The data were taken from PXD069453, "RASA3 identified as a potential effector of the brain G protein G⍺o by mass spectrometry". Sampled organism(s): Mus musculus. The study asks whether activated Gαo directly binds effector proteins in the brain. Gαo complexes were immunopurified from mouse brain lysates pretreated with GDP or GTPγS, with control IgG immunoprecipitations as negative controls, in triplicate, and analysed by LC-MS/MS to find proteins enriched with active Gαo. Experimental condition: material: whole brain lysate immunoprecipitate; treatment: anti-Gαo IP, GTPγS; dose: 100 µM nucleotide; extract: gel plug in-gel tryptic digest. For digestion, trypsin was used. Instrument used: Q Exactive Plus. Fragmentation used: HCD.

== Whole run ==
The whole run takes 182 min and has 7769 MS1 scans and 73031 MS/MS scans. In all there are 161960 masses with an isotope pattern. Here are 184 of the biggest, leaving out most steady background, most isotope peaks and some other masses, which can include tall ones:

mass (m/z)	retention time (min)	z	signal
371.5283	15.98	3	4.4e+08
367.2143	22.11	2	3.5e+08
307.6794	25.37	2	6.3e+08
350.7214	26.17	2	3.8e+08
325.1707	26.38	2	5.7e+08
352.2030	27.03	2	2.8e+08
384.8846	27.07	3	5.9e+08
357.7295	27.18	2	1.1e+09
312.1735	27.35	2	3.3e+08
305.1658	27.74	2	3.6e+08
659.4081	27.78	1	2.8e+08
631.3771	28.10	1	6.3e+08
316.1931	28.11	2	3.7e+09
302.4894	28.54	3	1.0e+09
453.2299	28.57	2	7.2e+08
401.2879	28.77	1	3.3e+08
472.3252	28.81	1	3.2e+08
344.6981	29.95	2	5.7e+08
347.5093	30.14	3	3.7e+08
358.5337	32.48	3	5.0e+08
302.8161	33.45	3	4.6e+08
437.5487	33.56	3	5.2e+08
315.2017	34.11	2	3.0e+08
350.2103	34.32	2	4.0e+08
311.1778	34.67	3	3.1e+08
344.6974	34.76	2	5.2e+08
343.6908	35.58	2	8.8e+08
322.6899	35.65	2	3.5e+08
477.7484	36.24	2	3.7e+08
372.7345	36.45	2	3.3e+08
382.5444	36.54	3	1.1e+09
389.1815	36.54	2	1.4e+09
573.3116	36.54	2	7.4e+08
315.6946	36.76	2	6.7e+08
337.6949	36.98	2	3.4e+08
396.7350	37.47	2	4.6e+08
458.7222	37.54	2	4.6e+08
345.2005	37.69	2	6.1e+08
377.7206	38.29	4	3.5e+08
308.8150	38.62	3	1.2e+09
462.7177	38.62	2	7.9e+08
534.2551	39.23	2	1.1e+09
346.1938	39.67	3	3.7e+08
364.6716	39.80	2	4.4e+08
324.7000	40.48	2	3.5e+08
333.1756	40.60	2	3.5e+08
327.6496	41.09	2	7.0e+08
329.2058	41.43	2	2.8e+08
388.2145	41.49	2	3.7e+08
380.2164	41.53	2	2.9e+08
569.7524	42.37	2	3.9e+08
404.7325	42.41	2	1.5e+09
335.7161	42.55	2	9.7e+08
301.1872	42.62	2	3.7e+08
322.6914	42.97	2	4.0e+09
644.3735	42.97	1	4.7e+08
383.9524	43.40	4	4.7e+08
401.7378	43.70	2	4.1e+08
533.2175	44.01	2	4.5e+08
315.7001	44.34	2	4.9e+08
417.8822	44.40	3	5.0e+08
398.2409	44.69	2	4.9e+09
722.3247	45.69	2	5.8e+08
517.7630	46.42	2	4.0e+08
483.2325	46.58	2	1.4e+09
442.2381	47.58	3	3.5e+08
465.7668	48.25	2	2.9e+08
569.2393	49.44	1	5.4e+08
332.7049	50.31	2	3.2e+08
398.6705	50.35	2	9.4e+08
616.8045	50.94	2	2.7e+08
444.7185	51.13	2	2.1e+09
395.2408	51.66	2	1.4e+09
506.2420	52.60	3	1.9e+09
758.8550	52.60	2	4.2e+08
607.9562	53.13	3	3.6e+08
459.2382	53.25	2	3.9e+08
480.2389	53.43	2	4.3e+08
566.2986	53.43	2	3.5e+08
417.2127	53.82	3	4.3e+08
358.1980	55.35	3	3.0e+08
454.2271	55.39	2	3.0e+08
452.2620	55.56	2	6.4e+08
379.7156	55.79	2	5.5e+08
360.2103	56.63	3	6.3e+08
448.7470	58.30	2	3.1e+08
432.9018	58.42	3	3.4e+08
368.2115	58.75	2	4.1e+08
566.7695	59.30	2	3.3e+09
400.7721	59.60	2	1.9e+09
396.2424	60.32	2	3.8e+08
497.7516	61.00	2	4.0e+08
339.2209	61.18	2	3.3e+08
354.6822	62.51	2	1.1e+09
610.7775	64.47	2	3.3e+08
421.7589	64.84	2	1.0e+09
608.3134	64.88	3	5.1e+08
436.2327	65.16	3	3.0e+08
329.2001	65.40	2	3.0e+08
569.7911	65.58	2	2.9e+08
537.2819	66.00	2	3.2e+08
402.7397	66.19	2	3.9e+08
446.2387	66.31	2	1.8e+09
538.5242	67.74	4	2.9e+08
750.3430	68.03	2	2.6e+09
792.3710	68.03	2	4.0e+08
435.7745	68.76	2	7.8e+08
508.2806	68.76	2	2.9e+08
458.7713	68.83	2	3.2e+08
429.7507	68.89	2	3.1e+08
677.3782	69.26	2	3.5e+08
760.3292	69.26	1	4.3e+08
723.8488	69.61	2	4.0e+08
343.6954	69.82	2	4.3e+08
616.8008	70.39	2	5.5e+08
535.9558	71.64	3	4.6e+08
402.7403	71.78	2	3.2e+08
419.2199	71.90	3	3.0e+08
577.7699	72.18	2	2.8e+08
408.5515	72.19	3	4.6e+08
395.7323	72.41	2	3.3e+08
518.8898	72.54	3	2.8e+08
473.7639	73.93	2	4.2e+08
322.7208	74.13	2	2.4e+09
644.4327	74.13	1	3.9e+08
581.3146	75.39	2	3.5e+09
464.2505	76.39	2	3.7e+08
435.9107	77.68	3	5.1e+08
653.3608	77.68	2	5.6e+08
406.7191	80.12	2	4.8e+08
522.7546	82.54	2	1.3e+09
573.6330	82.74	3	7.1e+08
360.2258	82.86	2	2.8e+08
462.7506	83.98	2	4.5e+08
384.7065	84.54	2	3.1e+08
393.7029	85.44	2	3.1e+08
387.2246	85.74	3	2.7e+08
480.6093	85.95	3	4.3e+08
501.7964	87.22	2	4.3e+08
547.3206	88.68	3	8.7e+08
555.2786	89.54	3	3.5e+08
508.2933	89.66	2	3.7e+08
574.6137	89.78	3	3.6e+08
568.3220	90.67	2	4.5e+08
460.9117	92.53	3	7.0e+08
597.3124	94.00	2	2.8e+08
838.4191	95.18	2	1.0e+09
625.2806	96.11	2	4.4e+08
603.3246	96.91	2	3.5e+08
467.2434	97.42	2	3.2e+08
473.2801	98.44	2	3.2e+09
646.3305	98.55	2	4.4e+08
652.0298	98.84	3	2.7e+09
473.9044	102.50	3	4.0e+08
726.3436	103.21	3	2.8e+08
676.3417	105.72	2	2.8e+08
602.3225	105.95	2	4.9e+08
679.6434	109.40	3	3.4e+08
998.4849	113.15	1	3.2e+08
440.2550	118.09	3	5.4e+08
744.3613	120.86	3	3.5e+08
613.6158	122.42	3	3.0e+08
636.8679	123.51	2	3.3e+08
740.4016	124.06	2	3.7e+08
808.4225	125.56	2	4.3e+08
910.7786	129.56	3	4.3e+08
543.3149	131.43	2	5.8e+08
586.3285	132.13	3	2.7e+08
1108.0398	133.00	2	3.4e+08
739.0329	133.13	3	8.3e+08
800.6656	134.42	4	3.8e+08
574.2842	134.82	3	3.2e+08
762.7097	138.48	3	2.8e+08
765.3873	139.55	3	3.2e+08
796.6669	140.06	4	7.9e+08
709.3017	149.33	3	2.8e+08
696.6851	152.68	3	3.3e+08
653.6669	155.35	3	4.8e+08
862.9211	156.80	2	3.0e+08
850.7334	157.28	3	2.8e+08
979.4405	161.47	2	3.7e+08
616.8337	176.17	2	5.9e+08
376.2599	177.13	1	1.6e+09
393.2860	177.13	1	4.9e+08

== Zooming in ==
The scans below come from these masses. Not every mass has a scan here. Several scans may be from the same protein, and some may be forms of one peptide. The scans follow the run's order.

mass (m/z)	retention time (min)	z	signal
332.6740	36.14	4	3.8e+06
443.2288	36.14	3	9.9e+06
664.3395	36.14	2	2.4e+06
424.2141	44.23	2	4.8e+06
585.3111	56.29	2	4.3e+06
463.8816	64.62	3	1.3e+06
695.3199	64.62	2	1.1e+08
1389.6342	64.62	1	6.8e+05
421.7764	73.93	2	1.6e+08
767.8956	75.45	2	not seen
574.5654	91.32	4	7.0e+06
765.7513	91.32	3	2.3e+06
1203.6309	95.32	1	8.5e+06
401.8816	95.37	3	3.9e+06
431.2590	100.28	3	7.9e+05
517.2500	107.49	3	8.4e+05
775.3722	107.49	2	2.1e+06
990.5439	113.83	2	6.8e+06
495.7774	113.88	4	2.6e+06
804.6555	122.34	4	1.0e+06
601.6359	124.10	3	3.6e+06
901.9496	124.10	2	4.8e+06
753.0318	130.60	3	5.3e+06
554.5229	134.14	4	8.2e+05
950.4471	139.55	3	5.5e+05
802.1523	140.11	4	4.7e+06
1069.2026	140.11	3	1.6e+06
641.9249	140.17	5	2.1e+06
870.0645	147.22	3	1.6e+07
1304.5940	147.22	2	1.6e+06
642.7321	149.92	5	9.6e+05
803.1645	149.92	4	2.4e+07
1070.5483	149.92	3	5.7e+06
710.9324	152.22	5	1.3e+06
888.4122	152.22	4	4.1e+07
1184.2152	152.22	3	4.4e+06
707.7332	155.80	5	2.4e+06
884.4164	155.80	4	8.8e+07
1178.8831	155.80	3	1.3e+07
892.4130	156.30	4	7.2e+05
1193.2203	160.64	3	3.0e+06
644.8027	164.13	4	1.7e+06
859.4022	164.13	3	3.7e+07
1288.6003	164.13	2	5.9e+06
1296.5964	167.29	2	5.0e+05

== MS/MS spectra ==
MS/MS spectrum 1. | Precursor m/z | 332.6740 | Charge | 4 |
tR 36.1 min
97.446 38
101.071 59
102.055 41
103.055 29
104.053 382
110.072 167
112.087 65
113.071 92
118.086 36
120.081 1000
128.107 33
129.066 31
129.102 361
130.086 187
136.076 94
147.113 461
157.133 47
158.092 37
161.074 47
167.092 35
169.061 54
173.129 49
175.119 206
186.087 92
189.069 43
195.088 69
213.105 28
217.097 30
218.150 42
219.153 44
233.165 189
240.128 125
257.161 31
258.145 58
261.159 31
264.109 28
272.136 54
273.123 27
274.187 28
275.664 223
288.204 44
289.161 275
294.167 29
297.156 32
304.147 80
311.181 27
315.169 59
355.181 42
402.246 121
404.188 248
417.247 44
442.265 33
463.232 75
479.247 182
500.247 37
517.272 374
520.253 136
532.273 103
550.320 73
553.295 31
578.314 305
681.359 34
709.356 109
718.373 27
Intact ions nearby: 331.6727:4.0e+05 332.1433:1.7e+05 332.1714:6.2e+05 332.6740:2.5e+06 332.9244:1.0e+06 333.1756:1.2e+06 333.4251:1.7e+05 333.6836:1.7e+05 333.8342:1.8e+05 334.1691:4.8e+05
Peptide candidates:
  RHQGVMVGMGQK [99%]
Source protein: Actin, cytoplasmic 1 (Actb, P60710) (or a close relative)
Fragment annotation: imm. Q (101.071), imm. M (104.053), imm. H (110.072), imm. R-17 (112.087), y1-18 (129.102), y1-17 (130.086), y1 (147.113), b4^2 (240.128), y2-18 (257.161), y2-17 (258.145), b2 (294.167), y3-17 (315.169), b6^2 (355.181), y4 (463.232), b4 (479.247), y5 (520.253), a5 (550.320), b5 (578.314), a6 (681.359), b6 (709.356)

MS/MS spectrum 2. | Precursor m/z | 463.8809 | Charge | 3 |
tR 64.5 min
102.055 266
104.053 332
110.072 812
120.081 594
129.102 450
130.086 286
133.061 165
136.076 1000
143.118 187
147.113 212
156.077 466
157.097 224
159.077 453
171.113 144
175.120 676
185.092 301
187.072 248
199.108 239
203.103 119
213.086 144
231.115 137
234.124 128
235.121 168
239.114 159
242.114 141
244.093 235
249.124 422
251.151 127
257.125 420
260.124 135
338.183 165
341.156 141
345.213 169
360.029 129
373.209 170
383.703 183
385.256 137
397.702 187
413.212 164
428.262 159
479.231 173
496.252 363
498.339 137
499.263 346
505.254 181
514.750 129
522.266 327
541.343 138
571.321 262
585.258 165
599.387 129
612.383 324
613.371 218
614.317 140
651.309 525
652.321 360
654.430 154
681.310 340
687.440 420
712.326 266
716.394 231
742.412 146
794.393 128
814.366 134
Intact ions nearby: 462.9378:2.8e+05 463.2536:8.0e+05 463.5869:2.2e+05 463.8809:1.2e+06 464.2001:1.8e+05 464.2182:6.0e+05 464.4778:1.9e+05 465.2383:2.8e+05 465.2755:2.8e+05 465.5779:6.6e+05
Peptide candidates:
  TTGIVMDSGDGVTH [99%]
Source protein: Actin, cytoplasmic 1 (Actb, P60710) (or a close relative)
Fragment annotation: imm. M (104.053), imm. H (110.072), y1 (156.077), b2-18 (185.092), b2 (203.103), y2-18 (239.114), b3-18 (242.114), y2 (257.125), b3 (260.124), y3-18 (338.183), a4 (345.213), b4 (373.209), y4 (413.212), y6 (585.258)

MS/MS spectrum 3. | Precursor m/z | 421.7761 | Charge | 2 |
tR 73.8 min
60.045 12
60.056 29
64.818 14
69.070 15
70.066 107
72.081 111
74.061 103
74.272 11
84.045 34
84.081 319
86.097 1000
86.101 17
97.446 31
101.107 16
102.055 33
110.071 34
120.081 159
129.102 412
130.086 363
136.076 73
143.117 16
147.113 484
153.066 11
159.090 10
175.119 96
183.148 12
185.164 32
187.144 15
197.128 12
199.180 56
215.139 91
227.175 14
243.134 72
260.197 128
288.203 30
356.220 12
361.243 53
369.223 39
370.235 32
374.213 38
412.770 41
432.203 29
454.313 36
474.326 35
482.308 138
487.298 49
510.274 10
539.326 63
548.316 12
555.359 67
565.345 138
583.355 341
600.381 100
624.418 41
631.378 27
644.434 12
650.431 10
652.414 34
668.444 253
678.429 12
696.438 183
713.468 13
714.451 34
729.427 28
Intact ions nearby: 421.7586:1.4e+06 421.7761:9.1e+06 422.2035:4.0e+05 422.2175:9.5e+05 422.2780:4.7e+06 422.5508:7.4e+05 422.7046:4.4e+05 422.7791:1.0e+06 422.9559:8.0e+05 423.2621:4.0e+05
Peptide candidates:
  [Acetyl]-RGILTLK [85%]
Source protein: Actin, cytoplasmic 1 (Actb, P60710) (or a close relative)
Fragment annotation: imm. T (74.061), imm. K-17 (84.081), imm. L/I (86.097), imm. K (101.107), y1-18 (129.102), y1-17 (130.086), y1 (147.113), internal LT-28 (187.144), internal LT-18 (197.128), internal IL-28 (199.180), internal LT (215.139), internal IL (227.175), y2 (260.197), y3 (361.243), b3 (369.223), precursor-18^2 (412.770), a4 (454.313), y4 (474.326), b4 (482.308), a5 (555.359), b5-18 (565.345), b5 (583.355), y6 (644.434), a6 (668.444), b6-18 (678.429), b6 (696.438)

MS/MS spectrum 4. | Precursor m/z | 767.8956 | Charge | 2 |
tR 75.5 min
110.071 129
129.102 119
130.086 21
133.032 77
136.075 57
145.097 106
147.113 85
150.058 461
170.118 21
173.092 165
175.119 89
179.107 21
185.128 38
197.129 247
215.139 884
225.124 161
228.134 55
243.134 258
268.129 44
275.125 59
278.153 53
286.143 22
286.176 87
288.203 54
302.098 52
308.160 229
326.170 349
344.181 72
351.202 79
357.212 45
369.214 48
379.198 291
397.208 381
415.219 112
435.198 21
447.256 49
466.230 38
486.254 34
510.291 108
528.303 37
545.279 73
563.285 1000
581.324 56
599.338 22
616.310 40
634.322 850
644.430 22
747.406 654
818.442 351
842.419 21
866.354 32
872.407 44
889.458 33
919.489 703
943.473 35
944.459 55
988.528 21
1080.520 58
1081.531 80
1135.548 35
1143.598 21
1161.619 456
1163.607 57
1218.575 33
Peptide candidates:
  MQKEVTALAPSTMK [90%]
Source protein: a variant or close relative of Actin, cytoplasmic 1 (Actb, P60710)
Fragment annotation: y1-18 (129.102), y1-17 (130.086), internal TA-28 (145.097), y1 (147.113), internal TA (173.092), internal AL (185.128), y2 (278.153), internal TAL (286.176), internal KEV (357.212), internal LAPS (369.214), y3 (379.198), y4 (466.230), y5-18 (545.279), y5 (563.285), b5 (616.310), y6 (634.322), y7 (747.406), y8 (818.442), y9 (919.489)

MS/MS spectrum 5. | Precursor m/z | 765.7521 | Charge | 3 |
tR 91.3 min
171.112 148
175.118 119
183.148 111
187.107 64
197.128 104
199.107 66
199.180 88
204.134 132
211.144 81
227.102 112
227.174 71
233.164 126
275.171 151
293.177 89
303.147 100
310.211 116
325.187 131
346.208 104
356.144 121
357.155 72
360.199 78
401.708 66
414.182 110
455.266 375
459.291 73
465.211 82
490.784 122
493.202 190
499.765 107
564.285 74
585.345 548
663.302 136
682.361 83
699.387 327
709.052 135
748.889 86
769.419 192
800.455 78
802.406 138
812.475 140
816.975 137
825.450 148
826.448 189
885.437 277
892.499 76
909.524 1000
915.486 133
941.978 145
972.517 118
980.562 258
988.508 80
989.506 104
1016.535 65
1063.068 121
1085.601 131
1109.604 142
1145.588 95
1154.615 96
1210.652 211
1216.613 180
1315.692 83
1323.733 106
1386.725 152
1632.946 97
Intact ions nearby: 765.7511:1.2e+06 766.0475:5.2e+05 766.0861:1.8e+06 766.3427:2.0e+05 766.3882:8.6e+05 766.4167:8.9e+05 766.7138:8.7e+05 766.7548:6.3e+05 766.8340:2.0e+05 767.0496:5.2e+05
Peptide candidates:
  VAPEEHPVLLTEAPLNPKANR [99%]
Source protein: Actin, cytoplasmic 1 (Actb, P60710) (or a close relative)
Fragment annotation: b2 (171.112), y1 (175.118), internal PL-28 (183.148), internal PV (197.128), internal PE-28 (199.107), internal LL-28 (199.180), internal PL (211.144), internal PE (227.102), internal LL (227.174), y5^2 (293.177), internal PVL (310.211), internal PLN (325.187), internal PEE (356.144), y3 (360.199), y8^2 (455.266), y9^2 (490.784), internal PEEH (493.202), y5 (585.345), b6 (663.302), y6-17 (682.361), y6 (699.387), y19^3 (709.052), y7 (812.475), y15^2 (816.975), y8-17 (892.499), y8 (909.524), b9 (972.517), y9 (980.562), y19^2 (1063.068), b10 (1085.601), y10 (1109.604), y11 (1210.652), b12 (1315.692), y12 (1323.733), b13 (1386.725), y15 (1632.946)

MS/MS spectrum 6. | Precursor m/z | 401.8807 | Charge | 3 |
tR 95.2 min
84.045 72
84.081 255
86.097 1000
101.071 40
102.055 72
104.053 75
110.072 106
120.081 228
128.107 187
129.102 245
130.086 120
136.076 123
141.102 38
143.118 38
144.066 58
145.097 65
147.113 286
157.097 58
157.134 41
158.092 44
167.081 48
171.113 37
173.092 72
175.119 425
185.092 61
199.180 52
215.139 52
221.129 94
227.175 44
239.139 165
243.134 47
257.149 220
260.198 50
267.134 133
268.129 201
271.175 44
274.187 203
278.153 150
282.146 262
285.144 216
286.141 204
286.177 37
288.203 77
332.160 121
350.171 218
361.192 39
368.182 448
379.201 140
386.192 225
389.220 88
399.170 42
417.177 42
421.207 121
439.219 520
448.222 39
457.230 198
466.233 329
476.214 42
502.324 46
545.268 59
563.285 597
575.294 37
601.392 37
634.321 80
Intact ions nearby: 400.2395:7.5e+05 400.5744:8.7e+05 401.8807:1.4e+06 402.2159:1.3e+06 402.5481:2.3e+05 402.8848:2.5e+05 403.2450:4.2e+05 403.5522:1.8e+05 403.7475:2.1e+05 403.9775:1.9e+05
Peptide candidates:
  [Acetyl]-EITALAPSTMK [90%]
Source protein: Actin, cytoplasmic 1 (Actb, P60710) (or a close relative)
Fragment annotation: imm. E-18 (84.045), imm. K-17 (84.081), imm. L/I (86.097), imm. E (102.055), imm. M (104.053), y1-18 (129.102), y1-17 (130.086), a1 (144.066), internal TA-28 (145.097), y1 (147.113), internal PS-28 (157.097), internal PS-18 (167.081), internal TA (173.092), internal PS (185.092), internal IT (215.139), a2 (257.149), b2-18 (267.134), internal PST-18 (268.129), y2 (278.153), y5^2 (282.146), b2 (285.144), internal PST (286.141), internal ITA (286.177), y3-18 (361.192), b3-18 (368.182), y3 (379.201), b3 (386.192), internal PSTM (417.177), b4-18 (439.219), y4-18 (448.222), b4 (457.230), y4 (466.233), y5 (563.285), y6 (634.321)

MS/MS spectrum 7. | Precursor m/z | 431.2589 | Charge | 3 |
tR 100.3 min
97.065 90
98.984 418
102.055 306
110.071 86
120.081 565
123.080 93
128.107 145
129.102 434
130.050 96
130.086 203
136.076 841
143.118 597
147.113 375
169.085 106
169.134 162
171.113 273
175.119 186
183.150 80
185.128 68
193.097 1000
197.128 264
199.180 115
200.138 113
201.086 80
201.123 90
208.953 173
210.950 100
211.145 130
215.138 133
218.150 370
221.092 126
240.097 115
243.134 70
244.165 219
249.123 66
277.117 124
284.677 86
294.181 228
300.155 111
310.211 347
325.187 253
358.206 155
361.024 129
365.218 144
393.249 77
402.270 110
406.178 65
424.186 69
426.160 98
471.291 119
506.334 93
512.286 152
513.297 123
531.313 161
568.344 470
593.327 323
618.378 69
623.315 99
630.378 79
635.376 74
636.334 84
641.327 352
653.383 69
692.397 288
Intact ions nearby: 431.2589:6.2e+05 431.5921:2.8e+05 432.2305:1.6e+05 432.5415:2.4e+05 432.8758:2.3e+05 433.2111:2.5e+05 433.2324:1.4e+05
Peptide candidates:
  PVLLTEAPLNPK [99%]
Source protein: Actin, cytoplasmic 1 (Actb, P60710) (or a close relative)
Fragment annotation: imm. E (102.055), y1-18 (129.102), y1-17 (130.086), y1 (147.113), a2 (169.134), b2 (197.128), y2 (244.165), y5^2 (284.677), b3 (310.211), internal PLN (325.187), y3 (358.206), y4 (471.291), b5-18 (506.334), y5 (568.344), b6-18 (635.376), b6 (653.383)

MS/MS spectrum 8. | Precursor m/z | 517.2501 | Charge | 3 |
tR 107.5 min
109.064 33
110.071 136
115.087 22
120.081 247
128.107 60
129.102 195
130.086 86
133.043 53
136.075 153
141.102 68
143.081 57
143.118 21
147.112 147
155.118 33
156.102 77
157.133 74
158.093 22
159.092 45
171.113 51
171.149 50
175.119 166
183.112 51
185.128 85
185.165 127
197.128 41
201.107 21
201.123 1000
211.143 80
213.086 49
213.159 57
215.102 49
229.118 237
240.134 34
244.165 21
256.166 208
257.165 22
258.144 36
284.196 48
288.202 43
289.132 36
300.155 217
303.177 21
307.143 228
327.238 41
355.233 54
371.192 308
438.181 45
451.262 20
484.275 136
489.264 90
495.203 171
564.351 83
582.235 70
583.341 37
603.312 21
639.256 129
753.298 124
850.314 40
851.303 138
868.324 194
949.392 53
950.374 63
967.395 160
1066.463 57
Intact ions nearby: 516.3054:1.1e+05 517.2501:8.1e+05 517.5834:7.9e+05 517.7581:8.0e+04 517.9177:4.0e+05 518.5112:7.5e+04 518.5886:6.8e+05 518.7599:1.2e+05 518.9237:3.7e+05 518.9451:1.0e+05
Peptide candidates:
  DIAALVVDNGSGMC[Carbamidomethyl]K [99%]
Source protein: Actin, cytoplasmic 1 (Actb, P60710)
Fragment annotation: internal AA-28 (115.087), y1-18 (129.102), y1-17 (130.086), imm. C(cam) (133.043), internal AA (143.081), y1 (147.112), internal IA-28 (157.133), internal IA (185.128), internal LV-28 (185.165), a2 (201.123), internal LV (213.159), internal VD (215.102), b2 (229.118), internal IAA (256.166), internal ALV (284.196), y2-18 (289.132), b3 (300.155), y2 (307.143), internal AALV (355.233), b4 (371.192), y3 (438.181), b5 (484.275), y4 (495.203), y5 (582.235), b6 (583.341), y6 (639.256), y7 (753.298), y8-18 (850.314), y8-17 (851.303), y8 (868.324), y9-18 (949.392), y9-17 (950.374), y9 (967.395), y10 (1066.463)

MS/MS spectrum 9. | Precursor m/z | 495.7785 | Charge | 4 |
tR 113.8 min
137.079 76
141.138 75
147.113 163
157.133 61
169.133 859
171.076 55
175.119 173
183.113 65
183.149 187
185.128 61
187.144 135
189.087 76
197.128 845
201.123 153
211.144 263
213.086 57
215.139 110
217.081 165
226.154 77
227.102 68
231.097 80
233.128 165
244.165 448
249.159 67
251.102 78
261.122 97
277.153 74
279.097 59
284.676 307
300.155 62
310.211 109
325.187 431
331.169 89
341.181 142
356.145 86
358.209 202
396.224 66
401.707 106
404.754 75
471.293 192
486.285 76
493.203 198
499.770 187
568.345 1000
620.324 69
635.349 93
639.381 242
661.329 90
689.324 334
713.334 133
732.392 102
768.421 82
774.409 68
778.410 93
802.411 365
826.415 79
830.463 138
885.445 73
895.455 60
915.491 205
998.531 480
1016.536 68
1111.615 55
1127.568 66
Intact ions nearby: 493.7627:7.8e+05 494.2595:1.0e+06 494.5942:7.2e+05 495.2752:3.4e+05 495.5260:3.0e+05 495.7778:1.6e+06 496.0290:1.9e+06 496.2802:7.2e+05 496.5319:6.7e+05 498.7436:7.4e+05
Against scan 7, this peptide measures about 688.33 Da heavier. The peaks in common include scan 7's y1, y2, y3, y4, y5 and y5^2. Moved by the same mass: that scan's b2 to 885.445 (b8 here), b3 to 998.531 (b9 here).
Peptide candidates:
  [Delta:H(2)C(2)]-VAPEEHPVLLTEAPLNPK [85%]
Source protein: Actin, cytoplasmic 1 (Actb, P60710) (or a close relative)
Fragment annotation: y1 (147.113), a2 (169.133), internal PL-28 (183.149), internal LT-28 (187.144), b2 (197.128), internal PL (211.144), internal TE-18 (213.086), internal LT (215.139), y2-18 (226.154), internal PE (227.102), internal TE (231.097), y2 (244.165), y5^2 (284.676), internal PVL (310.211), internal PLN (325.187), y3-17 (341.181), internal PEE (356.145), y3 (358.209), internal APLN (396.224), y4 (471.293), internal PEEH (493.203), b9^2 (499.770), y5 (568.345), y6 (639.381), a6 (661.329), b6 (689.324), y7 (768.421), b8 (885.445), b9 (998.531), b10 (1111.615)

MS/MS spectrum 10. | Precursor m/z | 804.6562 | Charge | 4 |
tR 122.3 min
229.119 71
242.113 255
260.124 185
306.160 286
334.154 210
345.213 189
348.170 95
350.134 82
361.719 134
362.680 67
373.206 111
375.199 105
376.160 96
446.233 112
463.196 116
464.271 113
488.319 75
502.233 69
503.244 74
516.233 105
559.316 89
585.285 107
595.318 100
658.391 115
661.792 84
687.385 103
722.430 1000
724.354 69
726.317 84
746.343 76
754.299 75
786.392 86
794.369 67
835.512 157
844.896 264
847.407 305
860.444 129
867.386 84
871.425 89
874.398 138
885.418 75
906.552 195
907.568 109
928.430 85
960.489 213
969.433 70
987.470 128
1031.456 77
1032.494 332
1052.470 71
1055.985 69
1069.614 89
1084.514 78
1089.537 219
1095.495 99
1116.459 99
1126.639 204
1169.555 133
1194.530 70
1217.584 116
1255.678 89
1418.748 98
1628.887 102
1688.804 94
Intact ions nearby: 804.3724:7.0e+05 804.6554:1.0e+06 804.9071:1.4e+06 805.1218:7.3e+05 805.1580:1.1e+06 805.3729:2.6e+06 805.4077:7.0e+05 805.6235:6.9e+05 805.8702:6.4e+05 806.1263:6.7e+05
Peptide candidates:
  TTGIVM[Oxidation]DSGDGVTHTVPIYEGYALP[Oxidation]HAILR [25%]
  TTGIVM[Oxidation]DSGDGVTHTVPIYEGYALPH[Oxidation]AILR [5%]
Source protein: Actin, cytoplasmic 1 (Actb, P60710) (or a close relative), if the peptide is right
Fragment annotation, assuming the first: b3-18 (242.113), b3 (260.124), a4 (345.213), internal YEG (350.134), y6^2 (361.719), b4 (373.206), y6 (722.430), b16^2 (794.369), y7 (835.512), y8 (906.552), y9 (1069.614), y10 (1126.639), y11 (1255.678), y12 (1418.748), y14 (1628.887)

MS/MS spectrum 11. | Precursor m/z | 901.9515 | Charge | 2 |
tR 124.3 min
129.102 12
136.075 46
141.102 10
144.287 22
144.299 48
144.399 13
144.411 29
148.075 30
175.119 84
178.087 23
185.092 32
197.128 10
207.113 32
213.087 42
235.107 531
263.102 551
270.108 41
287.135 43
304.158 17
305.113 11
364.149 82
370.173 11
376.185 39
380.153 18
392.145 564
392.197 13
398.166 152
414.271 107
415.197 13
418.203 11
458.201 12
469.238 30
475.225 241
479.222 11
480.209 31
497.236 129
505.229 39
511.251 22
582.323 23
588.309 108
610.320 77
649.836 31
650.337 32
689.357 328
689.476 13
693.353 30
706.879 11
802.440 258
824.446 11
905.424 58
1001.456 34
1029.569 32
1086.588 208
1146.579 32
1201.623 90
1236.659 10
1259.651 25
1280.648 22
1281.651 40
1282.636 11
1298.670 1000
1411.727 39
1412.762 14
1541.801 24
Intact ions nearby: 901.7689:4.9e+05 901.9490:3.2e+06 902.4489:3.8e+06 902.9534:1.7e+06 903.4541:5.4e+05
Peptide candidates:
  [Acetyl]-GYELPDGQVITIGNER [85%]
Source protein: a variant or close relative of Actin, cytoplasmic 1 (Actb, P60710)
Fragment annotation: imm. Y (136.075), y1 (175.119), internal PD-28 (185.092), internal PD (213.087), a2 (235.107), b2 (263.102), internal PDG (270.108), y2-17 (287.135), y2 (304.158), a3 (364.149), b3 (392.145), internal PDGQ (398.166), y3 (418.203), y4-17 (458.201), y4 (475.225), internal PDGQV (497.236), b4 (505.229), y5 (588.309), internal PDGQVI (610.320), y12^2 (649.836), y12^2 iso1 (650.337), y6 (689.357), y7 (802.440), b9 (1001.456), y9 (1029.569), y10 (1086.588), y11 (1201.623), y12-18 (1280.648), y12-17 (1281.651), y12 (1298.670)

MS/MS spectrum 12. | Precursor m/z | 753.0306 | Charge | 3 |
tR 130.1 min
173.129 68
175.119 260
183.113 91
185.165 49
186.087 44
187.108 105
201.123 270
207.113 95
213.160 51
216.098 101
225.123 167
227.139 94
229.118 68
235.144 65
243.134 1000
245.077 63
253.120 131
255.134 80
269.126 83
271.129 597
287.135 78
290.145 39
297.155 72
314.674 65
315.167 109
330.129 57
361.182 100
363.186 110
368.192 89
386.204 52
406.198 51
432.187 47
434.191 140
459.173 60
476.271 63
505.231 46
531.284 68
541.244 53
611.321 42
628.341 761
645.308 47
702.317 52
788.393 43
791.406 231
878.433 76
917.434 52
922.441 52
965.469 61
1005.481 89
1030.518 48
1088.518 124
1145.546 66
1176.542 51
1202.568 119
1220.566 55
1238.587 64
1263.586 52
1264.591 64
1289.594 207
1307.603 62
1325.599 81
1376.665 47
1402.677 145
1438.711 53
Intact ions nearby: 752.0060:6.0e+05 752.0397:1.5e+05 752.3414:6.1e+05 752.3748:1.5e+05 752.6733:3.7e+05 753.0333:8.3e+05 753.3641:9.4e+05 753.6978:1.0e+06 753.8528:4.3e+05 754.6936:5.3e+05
Peptide candidates:
  [Acetyl]-DLYANTVLSGGTTMYPGIADR [45%]
  [Acetyl]-DLYANTVLSGGTTMYPGLADR [45%]
Source protein: Actin, cytoplasmic 1 (Actb, P60710) (or a close relative)
Fragment annotation, assuming the first: internal TV-28 (173.129), y1 (175.119), internal TV-18 (183.113), internal VL-28 (185.165), internal AN (186.087), internal TV (201.123), internal VL (213.160), internal NT (216.098), a2 (243.134), b2-18 (253.120), internal ANT-18 (269.126), b2 (271.129), internal ANT (287.135), y2 (290.145), internal NTV-18 (297.155), y6^2 (314.674), internal NTV (315.167), y3 (361.182), internal ANTV (386.204), a3 (406.198), b3 (434.191), b4 (505.231), y5 (531.284), y6-17 (611.321), y6 (628.341), b6-18 (702.317), y7 (791.406), y8 (922.441), y9-18 (1005.481), y12-18 (1220.566), y12 (1238.587), y13-18 (1307.603), y13 (1325.599), y14 (1438.711)

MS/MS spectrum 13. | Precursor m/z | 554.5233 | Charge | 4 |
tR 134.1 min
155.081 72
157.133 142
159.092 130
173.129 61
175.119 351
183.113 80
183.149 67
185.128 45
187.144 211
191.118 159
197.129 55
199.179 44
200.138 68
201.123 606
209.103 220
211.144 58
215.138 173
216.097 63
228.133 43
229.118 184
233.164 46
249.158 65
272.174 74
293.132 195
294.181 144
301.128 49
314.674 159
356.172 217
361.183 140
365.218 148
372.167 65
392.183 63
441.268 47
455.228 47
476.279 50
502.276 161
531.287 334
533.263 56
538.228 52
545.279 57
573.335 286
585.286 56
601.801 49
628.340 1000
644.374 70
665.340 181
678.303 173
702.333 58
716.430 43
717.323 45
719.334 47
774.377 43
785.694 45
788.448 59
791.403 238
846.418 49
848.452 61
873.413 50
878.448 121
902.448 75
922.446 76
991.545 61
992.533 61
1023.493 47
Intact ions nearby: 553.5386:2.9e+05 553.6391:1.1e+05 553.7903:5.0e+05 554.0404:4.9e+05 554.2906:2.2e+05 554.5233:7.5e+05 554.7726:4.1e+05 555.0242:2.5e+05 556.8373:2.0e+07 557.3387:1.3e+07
Peptide candidates:
  DLYANTVLSGGTTMYPGIADR [50%]
  DLYANTVLSGGTTMYPGLADR [50%]
Source protein: Actin, cytoplasmic 1 (Actb, P60710) (or a close relative)
Fragment annotation, assuming the first: internal PG (155.081), internal IA-28 (157.133), y1 (175.119), internal IA (185.128), a2 (201.123), internal NT (216.097), b2 (229.118), y6^2 (314.674), y3 (361.183), b3 (392.183), y5 (531.287), y6 (628.340), b6 (678.303), y7-17 (774.377), y7 (791.403), y8 (922.446), y9 (1023.493)

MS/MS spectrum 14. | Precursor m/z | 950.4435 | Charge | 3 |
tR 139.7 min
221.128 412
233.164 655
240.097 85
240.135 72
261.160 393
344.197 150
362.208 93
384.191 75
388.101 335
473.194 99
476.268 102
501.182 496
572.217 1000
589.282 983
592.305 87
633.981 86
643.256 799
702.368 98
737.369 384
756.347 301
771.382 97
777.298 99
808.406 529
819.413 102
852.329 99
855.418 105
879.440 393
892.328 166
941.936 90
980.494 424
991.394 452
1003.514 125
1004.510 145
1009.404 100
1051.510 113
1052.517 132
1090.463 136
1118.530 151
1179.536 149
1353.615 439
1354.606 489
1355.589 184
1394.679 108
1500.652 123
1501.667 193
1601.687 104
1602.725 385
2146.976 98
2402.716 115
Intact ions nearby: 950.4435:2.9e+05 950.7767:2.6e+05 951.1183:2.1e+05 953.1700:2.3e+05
Peptide candidates: unassigned

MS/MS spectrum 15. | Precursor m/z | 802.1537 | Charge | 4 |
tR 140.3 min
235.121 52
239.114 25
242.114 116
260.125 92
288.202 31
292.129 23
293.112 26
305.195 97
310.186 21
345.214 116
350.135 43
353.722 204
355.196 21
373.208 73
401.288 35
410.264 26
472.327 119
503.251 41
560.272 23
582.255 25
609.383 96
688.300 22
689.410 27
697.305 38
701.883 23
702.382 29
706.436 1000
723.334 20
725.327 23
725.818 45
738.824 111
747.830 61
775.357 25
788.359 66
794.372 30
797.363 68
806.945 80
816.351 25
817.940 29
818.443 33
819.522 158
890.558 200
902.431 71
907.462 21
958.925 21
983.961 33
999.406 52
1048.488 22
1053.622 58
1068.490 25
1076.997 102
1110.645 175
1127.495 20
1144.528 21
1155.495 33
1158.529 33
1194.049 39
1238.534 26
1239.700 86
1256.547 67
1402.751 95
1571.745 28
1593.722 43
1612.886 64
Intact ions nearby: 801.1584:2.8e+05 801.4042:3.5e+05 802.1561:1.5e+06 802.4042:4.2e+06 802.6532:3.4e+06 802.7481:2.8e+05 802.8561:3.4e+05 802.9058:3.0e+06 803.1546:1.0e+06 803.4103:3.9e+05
Peptide candidates:
  TTGIVMDSGDGVTHTVPIYEGYALPHAILR and a sodium ion in place of a proton (+21.982 Da), position not fixed by the fragments [90%]
Source protein: Actin, cytoplasmic 1 (Actb, P60710) (or a close relative)
Fragment annotation: internal PH (235.121), internal TH (239.114), b3-18 (242.114), b3 (260.125), y2 (288.202), internal GYA (292.129), internal YE (293.112), y5^2 (305.195), a4 (345.214), internal YEG (350.135), y6^2 (353.722), b4-18 (355.196), b4 (373.208), y3 (401.288), y7^2 (410.264), y4 (472.327), internal PIYE (503.251), internal PIYEG (560.272), y5 (609.383), b14-18^2 (688.300), y6-17 (689.410), b14^2 (697.305), y12^2 (701.883), y12^2 iso1 (702.382), y6 (706.436), internal PIYEGY (723.334), b15-18^2 (738.824), b15^2 (747.830), b16-18^2 (788.359), b16^2 (797.363), y14^2 (806.945), y7 (819.522), y8 (890.558), b18^2 (902.431), b19^2 (983.961), b10 (999.406), b20^2 (1048.488), y9 (1053.622), b21^2 (1076.997), y10 (1110.645), a12 (1127.495), b12 (1155.495), b22^2 (1158.529), b23^2 (1194.049), b13-18 (1238.534), b13 (1256.547), y12 (1402.751), b16 (1593.722), y14 (1612.886)

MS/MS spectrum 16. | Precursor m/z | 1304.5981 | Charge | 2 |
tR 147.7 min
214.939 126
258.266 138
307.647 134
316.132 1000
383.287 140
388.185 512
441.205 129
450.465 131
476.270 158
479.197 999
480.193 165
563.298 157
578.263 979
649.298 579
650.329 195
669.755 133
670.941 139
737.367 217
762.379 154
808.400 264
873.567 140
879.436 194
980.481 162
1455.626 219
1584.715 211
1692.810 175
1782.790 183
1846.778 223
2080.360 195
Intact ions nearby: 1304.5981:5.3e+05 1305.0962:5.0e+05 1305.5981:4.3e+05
Peptide candidates:
  [Acetyl]-LC[Carbamidomethyl]YVALDFEQEM[Oxidation]ATAASSSSLEK [90%]
Source protein: Actin, cytoplasmic 1 (Actb, P60710) (or a close relative)
Fragment annotation: b2 (316.132), y4 (476.270), b3 (479.197), y5 (563.298), b4 (578.263), b5 (649.298), y6 (650.329), y7 (737.367), b6 (762.379), y8 (808.400), y9 (879.436), y10 (980.481), y15 (1584.715), b15-18 (1782.790), y17 (1846.778)

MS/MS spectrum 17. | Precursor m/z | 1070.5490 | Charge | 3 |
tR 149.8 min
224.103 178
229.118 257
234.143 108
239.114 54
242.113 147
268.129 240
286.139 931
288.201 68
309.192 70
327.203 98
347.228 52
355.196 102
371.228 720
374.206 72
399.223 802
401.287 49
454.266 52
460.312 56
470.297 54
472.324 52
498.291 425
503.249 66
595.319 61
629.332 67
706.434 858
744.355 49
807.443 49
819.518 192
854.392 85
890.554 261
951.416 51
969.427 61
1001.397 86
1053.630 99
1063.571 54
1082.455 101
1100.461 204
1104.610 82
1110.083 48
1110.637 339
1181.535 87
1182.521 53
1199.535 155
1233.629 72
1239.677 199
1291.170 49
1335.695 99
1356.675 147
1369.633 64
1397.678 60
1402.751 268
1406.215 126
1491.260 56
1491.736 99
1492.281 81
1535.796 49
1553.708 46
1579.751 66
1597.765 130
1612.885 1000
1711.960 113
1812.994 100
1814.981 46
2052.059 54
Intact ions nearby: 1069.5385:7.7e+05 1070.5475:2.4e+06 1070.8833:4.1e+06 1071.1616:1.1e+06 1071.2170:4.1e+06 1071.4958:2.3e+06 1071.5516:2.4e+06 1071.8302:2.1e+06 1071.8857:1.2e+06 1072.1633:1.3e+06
Against scan 15, the neutral mass is about 4.04 Da heavier. Recurring here: that scan's y4, y6, y7, y8, y9, y10, y12 and y14. Shifted by that mass: that scan's b16 to 1597.765.
Peptide candidates:
  [Delta:H(2)C(2)]-TTGIVMDSGDGVTHTVPIYEGYALPHAILR [90%]
Source protein: Actin, cytoplasmic 1 (Actb, P60710) (or a close relative)
Fragment annotation: b2 (229.118), internal TH (239.114), b3-18 (268.129), b3 (286.139), y2 (288.201), a4 (371.228), internal PIY (374.206), b4 (399.223), y3 (401.287), a5 (470.297), y4 (472.324), b5 (498.291), internal PIYE (503.249), b6 (629.332), y6 (706.434), b7 (744.355), y7 (819.518), y8 (890.554), y9 (1053.630), y10 (1110.637), y23^2 (1233.629), y11 (1239.677), y24^2 (1291.170), y25^2 (1356.675), y26-17^2 (1397.678), y12 (1402.751), y26^2 (1406.215), y28^2 (1491.260), b16-18 (1579.751), b16 (1597.765), y14 (1612.885), y15 (1711.960), y16 (1812.994)

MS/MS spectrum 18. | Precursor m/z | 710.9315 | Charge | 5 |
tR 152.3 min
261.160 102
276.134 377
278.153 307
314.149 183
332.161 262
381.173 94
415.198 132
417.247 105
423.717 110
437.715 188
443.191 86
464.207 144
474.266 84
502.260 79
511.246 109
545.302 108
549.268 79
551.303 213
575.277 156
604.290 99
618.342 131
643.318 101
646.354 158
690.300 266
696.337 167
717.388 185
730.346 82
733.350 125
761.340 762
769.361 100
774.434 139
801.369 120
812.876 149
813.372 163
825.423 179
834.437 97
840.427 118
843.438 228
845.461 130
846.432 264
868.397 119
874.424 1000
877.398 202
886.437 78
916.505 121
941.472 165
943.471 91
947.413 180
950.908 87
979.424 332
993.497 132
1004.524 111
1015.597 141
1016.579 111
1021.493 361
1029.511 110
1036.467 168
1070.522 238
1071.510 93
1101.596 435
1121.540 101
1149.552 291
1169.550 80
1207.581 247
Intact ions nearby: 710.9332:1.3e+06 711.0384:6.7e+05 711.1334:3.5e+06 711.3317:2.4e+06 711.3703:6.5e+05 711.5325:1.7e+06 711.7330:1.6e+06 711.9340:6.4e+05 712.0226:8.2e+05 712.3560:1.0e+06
Peptide candidates:
  FRC[Carbamidomethyl]PEALFQPSFLGM[Oxidation]ESC[Carbamidomethyl]GIHETTFNSIMK [99%]
Source protein: Actin, cytoplasmic 1 (Actb, P60710) (or a close relative)
Fragment annotation: internal LF (261.160), internal FQ (276.134), y2 (278.153), internal PSF-18 (314.149), internal PSF (332.161), b6^2 (381.173), b7^2 (437.715), b3 (464.207), b8^2 (511.246), b9^2 (575.277), y10^2 (604.290), b5 (690.300), a6 (733.350), b6 (761.340), y13^2 (769.361), y21^3 (801.369), y14^2 (812.876), y14^2 iso1 (813.372), y7 (840.427), a7 (846.432), y15-18^2 (868.397), b7 (874.424), y15^2 (877.398), y8 (941.472), y16^2 (950.908), y17^2 (979.424), a8 (993.497), b8 (1021.493), y9 (1070.522), b9 (1149.552), y10 (1207.581)

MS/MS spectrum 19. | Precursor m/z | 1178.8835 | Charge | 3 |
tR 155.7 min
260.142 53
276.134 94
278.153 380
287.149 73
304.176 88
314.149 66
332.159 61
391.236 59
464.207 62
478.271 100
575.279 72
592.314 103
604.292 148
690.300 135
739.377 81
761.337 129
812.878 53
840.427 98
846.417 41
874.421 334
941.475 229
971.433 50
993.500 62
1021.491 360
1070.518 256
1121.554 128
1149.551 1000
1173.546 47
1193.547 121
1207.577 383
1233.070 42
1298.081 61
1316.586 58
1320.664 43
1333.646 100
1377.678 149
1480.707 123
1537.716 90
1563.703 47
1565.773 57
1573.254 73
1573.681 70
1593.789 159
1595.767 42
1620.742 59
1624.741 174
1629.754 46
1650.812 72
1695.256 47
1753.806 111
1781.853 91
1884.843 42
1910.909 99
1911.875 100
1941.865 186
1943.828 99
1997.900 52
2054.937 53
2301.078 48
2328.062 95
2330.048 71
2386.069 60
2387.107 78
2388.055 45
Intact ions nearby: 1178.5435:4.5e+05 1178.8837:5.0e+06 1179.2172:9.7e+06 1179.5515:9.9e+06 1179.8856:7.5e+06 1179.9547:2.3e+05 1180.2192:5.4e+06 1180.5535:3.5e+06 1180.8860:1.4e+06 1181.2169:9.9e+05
Against scan 18, the neutral mass is about 15.99 Da lighter. Shared peaks include that scan's b9^2, y2, y7, y8, y9, y10, y10^2 and y14^2. Moved by the same mass, divided by the ion's charge: that scan's y17^2 to 971.433.
Peptide candidates:
  FRC[Carbamidomethyl]PEALFQPSFLGMESC[Carbamidomethyl]GIHETTFNSIMK [99%]
Source protein: Actin, cytoplasmic 1 (Actb, P60710) (or a close relative)
Fragment annotation: y2-18 (260.142), internal FQ (276.134), y2 (278.153), b2-17 (287.149), b2 (304.176), internal PSF-18 (314.149), internal PSF (332.159), y3 (391.236), b3 (464.207), y4 (478.271), b9^2 (575.279), y5 (592.314), y10^2 (604.292), b5 (690.300), y6 (739.377), b6 (761.337), y14^2 (812.878), y7 (840.427), b7 (874.421), y8 (941.475), y17^2 (971.433), a8 (993.500), b8 (1021.491), y9 (1070.518), a9 (1121.554), b9 (1149.551), y21^2 (1193.547), y10 (1207.577), b21^2 (1233.070), y11 (1320.664), b11 (1333.646), y12 (1377.678), b12 (1480.707), y13 (1537.716), b27-18^2 (1563.703), b13 (1593.789), b28-17^2 (1620.742), y14 (1624.741), b14 (1650.812), y15 (1753.806), b15 (1781.853), y16 (1884.843), b16 (1910.909), y17 (1941.865), b17 (1997.900), y18 (2054.937), b20 (2328.062), y21 (2386.069)

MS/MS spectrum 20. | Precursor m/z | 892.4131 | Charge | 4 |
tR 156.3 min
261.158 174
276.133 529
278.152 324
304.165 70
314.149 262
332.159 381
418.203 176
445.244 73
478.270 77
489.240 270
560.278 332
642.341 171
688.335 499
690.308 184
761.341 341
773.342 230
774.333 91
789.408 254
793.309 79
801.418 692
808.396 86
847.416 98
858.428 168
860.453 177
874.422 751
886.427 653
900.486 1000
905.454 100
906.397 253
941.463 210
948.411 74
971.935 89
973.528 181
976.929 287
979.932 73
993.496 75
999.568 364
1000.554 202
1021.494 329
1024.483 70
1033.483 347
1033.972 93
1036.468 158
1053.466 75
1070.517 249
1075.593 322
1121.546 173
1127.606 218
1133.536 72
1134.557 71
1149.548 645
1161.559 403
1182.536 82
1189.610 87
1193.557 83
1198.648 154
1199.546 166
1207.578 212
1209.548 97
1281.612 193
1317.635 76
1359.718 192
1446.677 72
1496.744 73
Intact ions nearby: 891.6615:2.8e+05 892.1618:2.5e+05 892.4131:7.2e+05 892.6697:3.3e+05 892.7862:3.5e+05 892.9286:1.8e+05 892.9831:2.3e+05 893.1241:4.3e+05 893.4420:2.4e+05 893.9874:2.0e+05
Peptide candidates:
  FRC[Carbamidomethyl]PEALFQPSFLGM[Dioxidation]ESC[Carbamidomethyl]GIHETTFNSIMK [35%]
Source protein: Actin, cytoplasmic 1 (Actb, P60710) (or a close relative), if the peptide is right
Fragment annotation: y2 (278.152), internal PSF-18 (314.149), internal PSF (332.159), internal PSFL (445.244), y4 (478.270), b5 (690.308), b6 (761.341), y20^3 (774.333), b7 (874.422), y8 (941.463), b16^2 (971.935), a8 (993.496), b8 (1021.494), y9 (1070.517), b9 (1149.548), y10 (1207.578), y21^2 (1209.548)

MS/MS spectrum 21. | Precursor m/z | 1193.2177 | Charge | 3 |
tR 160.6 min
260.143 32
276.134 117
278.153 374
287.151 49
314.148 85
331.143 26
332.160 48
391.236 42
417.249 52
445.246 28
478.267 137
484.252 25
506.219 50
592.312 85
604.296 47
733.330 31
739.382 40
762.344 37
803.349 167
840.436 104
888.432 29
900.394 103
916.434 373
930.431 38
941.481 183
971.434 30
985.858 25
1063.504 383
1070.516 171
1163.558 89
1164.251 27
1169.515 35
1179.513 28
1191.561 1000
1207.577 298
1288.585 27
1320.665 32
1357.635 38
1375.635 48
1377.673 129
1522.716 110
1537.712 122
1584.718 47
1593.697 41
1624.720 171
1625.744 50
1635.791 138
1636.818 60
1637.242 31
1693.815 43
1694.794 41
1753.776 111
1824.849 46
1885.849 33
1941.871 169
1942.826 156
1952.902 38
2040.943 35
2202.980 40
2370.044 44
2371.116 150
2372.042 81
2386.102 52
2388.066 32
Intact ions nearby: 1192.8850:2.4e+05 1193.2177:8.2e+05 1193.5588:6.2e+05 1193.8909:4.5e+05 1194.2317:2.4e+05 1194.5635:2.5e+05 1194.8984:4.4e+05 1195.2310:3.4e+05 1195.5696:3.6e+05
Peptide candidates:
  [Carbamyl]-FRC[Carbamidomethyl]PEALFQPSFLGMESC[Carbamidomethyl]GIHETTFNSIMK [45%]
Source protein: Actin, cytoplasmic 1 (Actb, P60710) (or a close relative), if the peptide is right
Fragment annotation: y2-18 (260.143), internal FQ (276.134), y2 (278.153), internal PSF-18 (314.148), internal C[Carbamidomethyl]GI (331.143), internal PSF (332.160), y3 (391.236), internal PSFL (445.246), y4 (478.267), y5 (592.312), y10^2 (604.296), y6 (739.382), b12^2 (762.344), y7 (840.436), b7-17 (900.394), y8 (941.481), y17^2 (971.434), y9 (1070.516), y10 (1207.577), y11 (1320.665), y12 (1377.673), y13 (1537.712), y14 (1624.720), b13 (1636.818), b14 (1693.815), y15 (1753.776), b15 (1824.849), y17 (1941.871), b17 (2040.943), y21 (2386.102)

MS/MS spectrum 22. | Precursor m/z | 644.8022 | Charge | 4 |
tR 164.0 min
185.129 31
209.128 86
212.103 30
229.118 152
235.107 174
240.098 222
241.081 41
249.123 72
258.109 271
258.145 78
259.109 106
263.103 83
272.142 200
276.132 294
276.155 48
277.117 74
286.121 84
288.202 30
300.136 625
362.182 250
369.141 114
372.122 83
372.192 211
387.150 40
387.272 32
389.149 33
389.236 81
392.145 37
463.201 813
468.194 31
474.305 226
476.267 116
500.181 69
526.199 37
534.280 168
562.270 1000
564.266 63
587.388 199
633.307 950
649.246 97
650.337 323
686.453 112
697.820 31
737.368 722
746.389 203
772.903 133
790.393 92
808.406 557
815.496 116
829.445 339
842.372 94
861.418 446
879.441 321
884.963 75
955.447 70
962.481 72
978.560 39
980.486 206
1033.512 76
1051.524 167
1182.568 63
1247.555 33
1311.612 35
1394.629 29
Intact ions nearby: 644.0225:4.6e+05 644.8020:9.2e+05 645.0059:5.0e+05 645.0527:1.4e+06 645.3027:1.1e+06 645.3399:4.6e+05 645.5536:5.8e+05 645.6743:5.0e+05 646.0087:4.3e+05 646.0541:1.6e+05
Against scan 16, the neutral mass is about 32.00 Da lighter. Recurring here: scan 16's y4, y6, y7, y8, y9 and y10.
Peptide candidates:
  [Delta:H(2)C(2)]-LC[Carbamidomethyl]YVALDFEQEMATAASSSSLEK [90%]
Source protein: Actin, cytoplasmic 1 (Actb, P60710) (or a close relative)
Fragment annotation: internal AL (185.129), internal LD (229.118), internal DF-28 (235.107), internal EQ-18 (240.098), internal FE-28 (249.123), internal EQ (258.109), y2-18 (258.145), internal FE-18 (259.109), internal DF (263.103), a2 (272.142), y2 (276.155), internal FE (277.117), b2 (300.136), internal EQE-18 (369.141), internal EQE (387.150), internal QEM (389.149), y3 (389.236), internal DFE (392.145), b3 (463.201), y4 (476.267), b4 (562.270), b5 (633.307), y6 (650.337), y7 (737.368), b6 (746.389), y8-18 (790.393), y8 (808.406), b7 (861.418), y9 (879.441), y10-18 (962.481), y10 (980.486), y11-18 (1033.512), y11 (1051.524), y12 (1182.568), y13 (1311.612), b11 (1394.629)

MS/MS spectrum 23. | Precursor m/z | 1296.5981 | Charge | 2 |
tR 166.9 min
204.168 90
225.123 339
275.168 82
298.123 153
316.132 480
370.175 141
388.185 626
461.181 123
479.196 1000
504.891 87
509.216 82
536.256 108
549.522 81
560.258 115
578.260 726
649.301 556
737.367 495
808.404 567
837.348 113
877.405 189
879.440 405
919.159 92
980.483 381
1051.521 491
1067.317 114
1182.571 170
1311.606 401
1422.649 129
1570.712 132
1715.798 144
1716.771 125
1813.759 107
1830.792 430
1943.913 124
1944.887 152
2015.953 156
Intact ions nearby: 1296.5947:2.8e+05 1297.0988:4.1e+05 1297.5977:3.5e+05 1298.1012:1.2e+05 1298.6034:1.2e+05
Against scan 16, the neutral mass is about 16.00 Da lighter. Shared peaks include that scan's b2, b3, b4, b5, y7, y8, y9 and y10. Shifted by that mass: that scan's y17 to 1830.792.
Peptide candidates:
  [Acetyl]-LC[Carbamidomethyl]YVALDFEQEMATAASSSSLEK [90%]
Source protein: Actin, cytoplasmic 1 (Actb, P60710) (or a close relative)
Fragment annotation: b2-18 (298.123), b2 (316.132), b3-18 (461.181), b3 (479.196), b4-18 (560.258), b4 (578.260), b5 (649.301), y7 (737.367), y8 (808.404), b7 (877.405), y9 (879.440), y10 (980.483), y11 (1051.521), y12 (1182.571), y13 (1311.606), y14-17 (1422.649), y16 (1715.798), y17-17 (1813.759), y17 (1830.792), y18 (1943.913)

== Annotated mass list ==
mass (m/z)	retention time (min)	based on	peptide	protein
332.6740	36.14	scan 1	RHQGVMVGMGQK	Actb (or a close relative)
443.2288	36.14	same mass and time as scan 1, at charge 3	RHQGVMVGMGQK	Actb (or a close relative)
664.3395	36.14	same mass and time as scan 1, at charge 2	RHQGVMVGMGQK	Actb (or a close relative)
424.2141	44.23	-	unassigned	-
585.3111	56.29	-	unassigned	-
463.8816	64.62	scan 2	TTGIVMDSGDGVTH	Actb (or a close relative)
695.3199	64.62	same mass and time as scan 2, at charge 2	TTGIVMDSGDGVTH	Actb (or a close relative)
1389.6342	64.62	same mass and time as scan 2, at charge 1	TTGIVMDSGDGVTH	Actb (or a close relative)
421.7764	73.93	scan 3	[Acetyl]-RGILTLK	Actb (or a close relative)
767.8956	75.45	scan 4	MQKEVTALAPSTMK	a variant or close relative of Actb
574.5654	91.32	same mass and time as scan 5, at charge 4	VAPEEHPVLLTEAPLNPKANR	Actb (or a close relative)
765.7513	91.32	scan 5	VAPEEHPVLLTEAPLNPKANR	Actb (or a close relative)
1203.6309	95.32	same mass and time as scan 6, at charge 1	[Acetyl]-EITALAPSTMK	Actb (or a close relative)
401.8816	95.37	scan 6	[Acetyl]-EITALAPSTMK	Actb (or a close relative)
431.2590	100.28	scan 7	PVLLTEAPLNPK	Actb (or a close relative)
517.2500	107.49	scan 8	DIAALVVDNGSGMC[Carbamidomethyl]K	Actb
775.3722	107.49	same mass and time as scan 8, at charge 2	DIAALVVDNGSGMC[Carbamidomethyl]K	Actb
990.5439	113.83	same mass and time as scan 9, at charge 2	[Delta:H(2)C(2)]-VAPEEHPVLLTEAPLNPK	Actb (or a close relative)
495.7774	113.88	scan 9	[Delta:H(2)C(2)]-VAPEEHPVLLTEAPLNPK	Actb (or a close relative)
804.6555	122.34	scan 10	TTGIVM[Oxidation]DSGDGVTHTVPIYEGYALP[Oxidation]HAILR (only a guess)	Actb (or a close relative), if the peptide is right
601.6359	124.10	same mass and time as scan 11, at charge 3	[Acetyl]-GYELPDGQVITIGNER	a variant or close relative of Actb
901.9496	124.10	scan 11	[Acetyl]-GYELPDGQVITIGNER	a variant or close relative of Actb
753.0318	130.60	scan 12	[Acetyl]-DLYANTVLSGGTTMYPGIADR (I or L uncertain)	Actb (or a close relative)
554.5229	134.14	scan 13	DLYANTVLSGGTTMYPGIADR (I or L uncertain)	Actb (or a close relative)
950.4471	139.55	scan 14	unassigned	-
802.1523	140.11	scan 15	TTGIVMDSGDGVTHTVPIYEGYALPHAILR and a sodium ion in place of a proton (+21.982 Da), position not fixed by the fragments	Actb (or a close relative)
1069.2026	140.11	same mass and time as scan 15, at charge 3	TTGIVMDSGDGVTHTVPIYEGYALPHAILR + a sodium ion in place of a proton (+21.982 Da) (site open)	Actb (or a close relative)
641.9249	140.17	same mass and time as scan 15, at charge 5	TTGIVMDSGDGVTHTVPIYEGYALPHAILR with a sodium ion in place of a proton (+21.982 Da); the site is not settled	Actb (or a close relative)
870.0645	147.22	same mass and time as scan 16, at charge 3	[Acetyl]-LC[Carbamidomethyl]YVALDFEQEM[Oxidation]ATAASSSSLEK	Actb (or a close relative)
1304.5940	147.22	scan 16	[Acetyl]-LC[Carbamidomethyl]YVALDFEQEM[Oxidation]ATAASSSSLEK	Actb (or a close relative)
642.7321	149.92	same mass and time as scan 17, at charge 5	[Delta:H(2)C(2)]-TTGIVMDSGDGVTHTVPIYEGYALPHAILR	Actb (or a close relative)
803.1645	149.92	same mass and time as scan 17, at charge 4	[Delta:H(2)C(2)]-TTGIVMDSGDGVTHTVPIYEGYALPHAILR	Actb (or a close relative)
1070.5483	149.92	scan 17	[Delta:H(2)C(2)]-TTGIVMDSGDGVTHTVPIYEGYALPHAILR	Actb (or a close relative)
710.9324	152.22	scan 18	FRC[Carbamidomethyl]PEALFQPSFLGM[Oxidation]ESC[Carbamidomethyl]GIHETTFNSIMK	Actb (or a close relative)
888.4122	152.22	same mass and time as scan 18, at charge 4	FRC[Carbamidomethyl]PEALFQPSFLGM[Oxidation]ESC[Carbamidomethyl]GIHETTFNSIMK	Actb (or a close relative)
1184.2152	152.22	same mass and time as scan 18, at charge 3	FRC[Carbamidomethyl]PEALFQPSFLGM[Oxidation]ESC[Carbamidomethyl]GIHETTFNSIMK	Actb (or a close relative)
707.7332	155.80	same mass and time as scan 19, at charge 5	FRC[Carbamidomethyl]PEALFQPSFLGMESC[Carbamidomethyl]GIHETTFNSIMK	Actb (or a close relative)
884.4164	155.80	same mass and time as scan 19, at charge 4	FRC[Carbamidomethyl]PEALFQPSFLGMESC[Carbamidomethyl]GIHETTFNSIMK	Actb (or a close relative)
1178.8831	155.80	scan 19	FRC[Carbamidomethyl]PEALFQPSFLGMESC[Carbamidomethyl]GIHETTFNSIMK	Actb (or a close relative)
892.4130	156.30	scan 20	FRC[Carbamidomethyl]PEALFQPSFLGM[Dioxidation]ESC[Carbamidomethyl]GIHETTFNSIMK (only a guess)	Actb (or a close relative), if the peptide is right
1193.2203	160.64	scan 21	[Carbamyl]-FRC[Carbamidomethyl]PEALFQPSFLGMESC[Carbamidomethyl]GIHETTFNSIMK (only a guess)	Actb (or a close relative), if the peptide is right
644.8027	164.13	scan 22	[Delta:H(2)C(2)]-LC[Carbamidomethyl]YVALDFEQEMATAASSSSLEK	Actb (or a close relative)
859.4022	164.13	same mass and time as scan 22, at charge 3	[Delta:H(2)C(2)]-LC[Carbamidomethyl]YVALDFEQEMATAASSSSLEK	Actb (or a close relative)
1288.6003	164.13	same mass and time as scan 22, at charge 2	[Delta:H(2)C(2)]-LC[Carbamidomethyl]YVALDFEQEMATAASSSSLEK	Actb (or a close relative)
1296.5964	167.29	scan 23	[Acetyl]-LC[Carbamidomethyl]YVALDFEQEMATAASSSSLEK	Actb (or a close relative)

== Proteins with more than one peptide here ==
- Scans 1, 2, 3, 4, 5, 6, 7, 8, 9, 11, 12, 13, 15, 16, 17, 18, 19, 22 and 23: 14 peptides of Actin, cytoplasmic 1 (Actb, P60710) or of its close relatives. Scans 10, 20 and 21 may belong here too.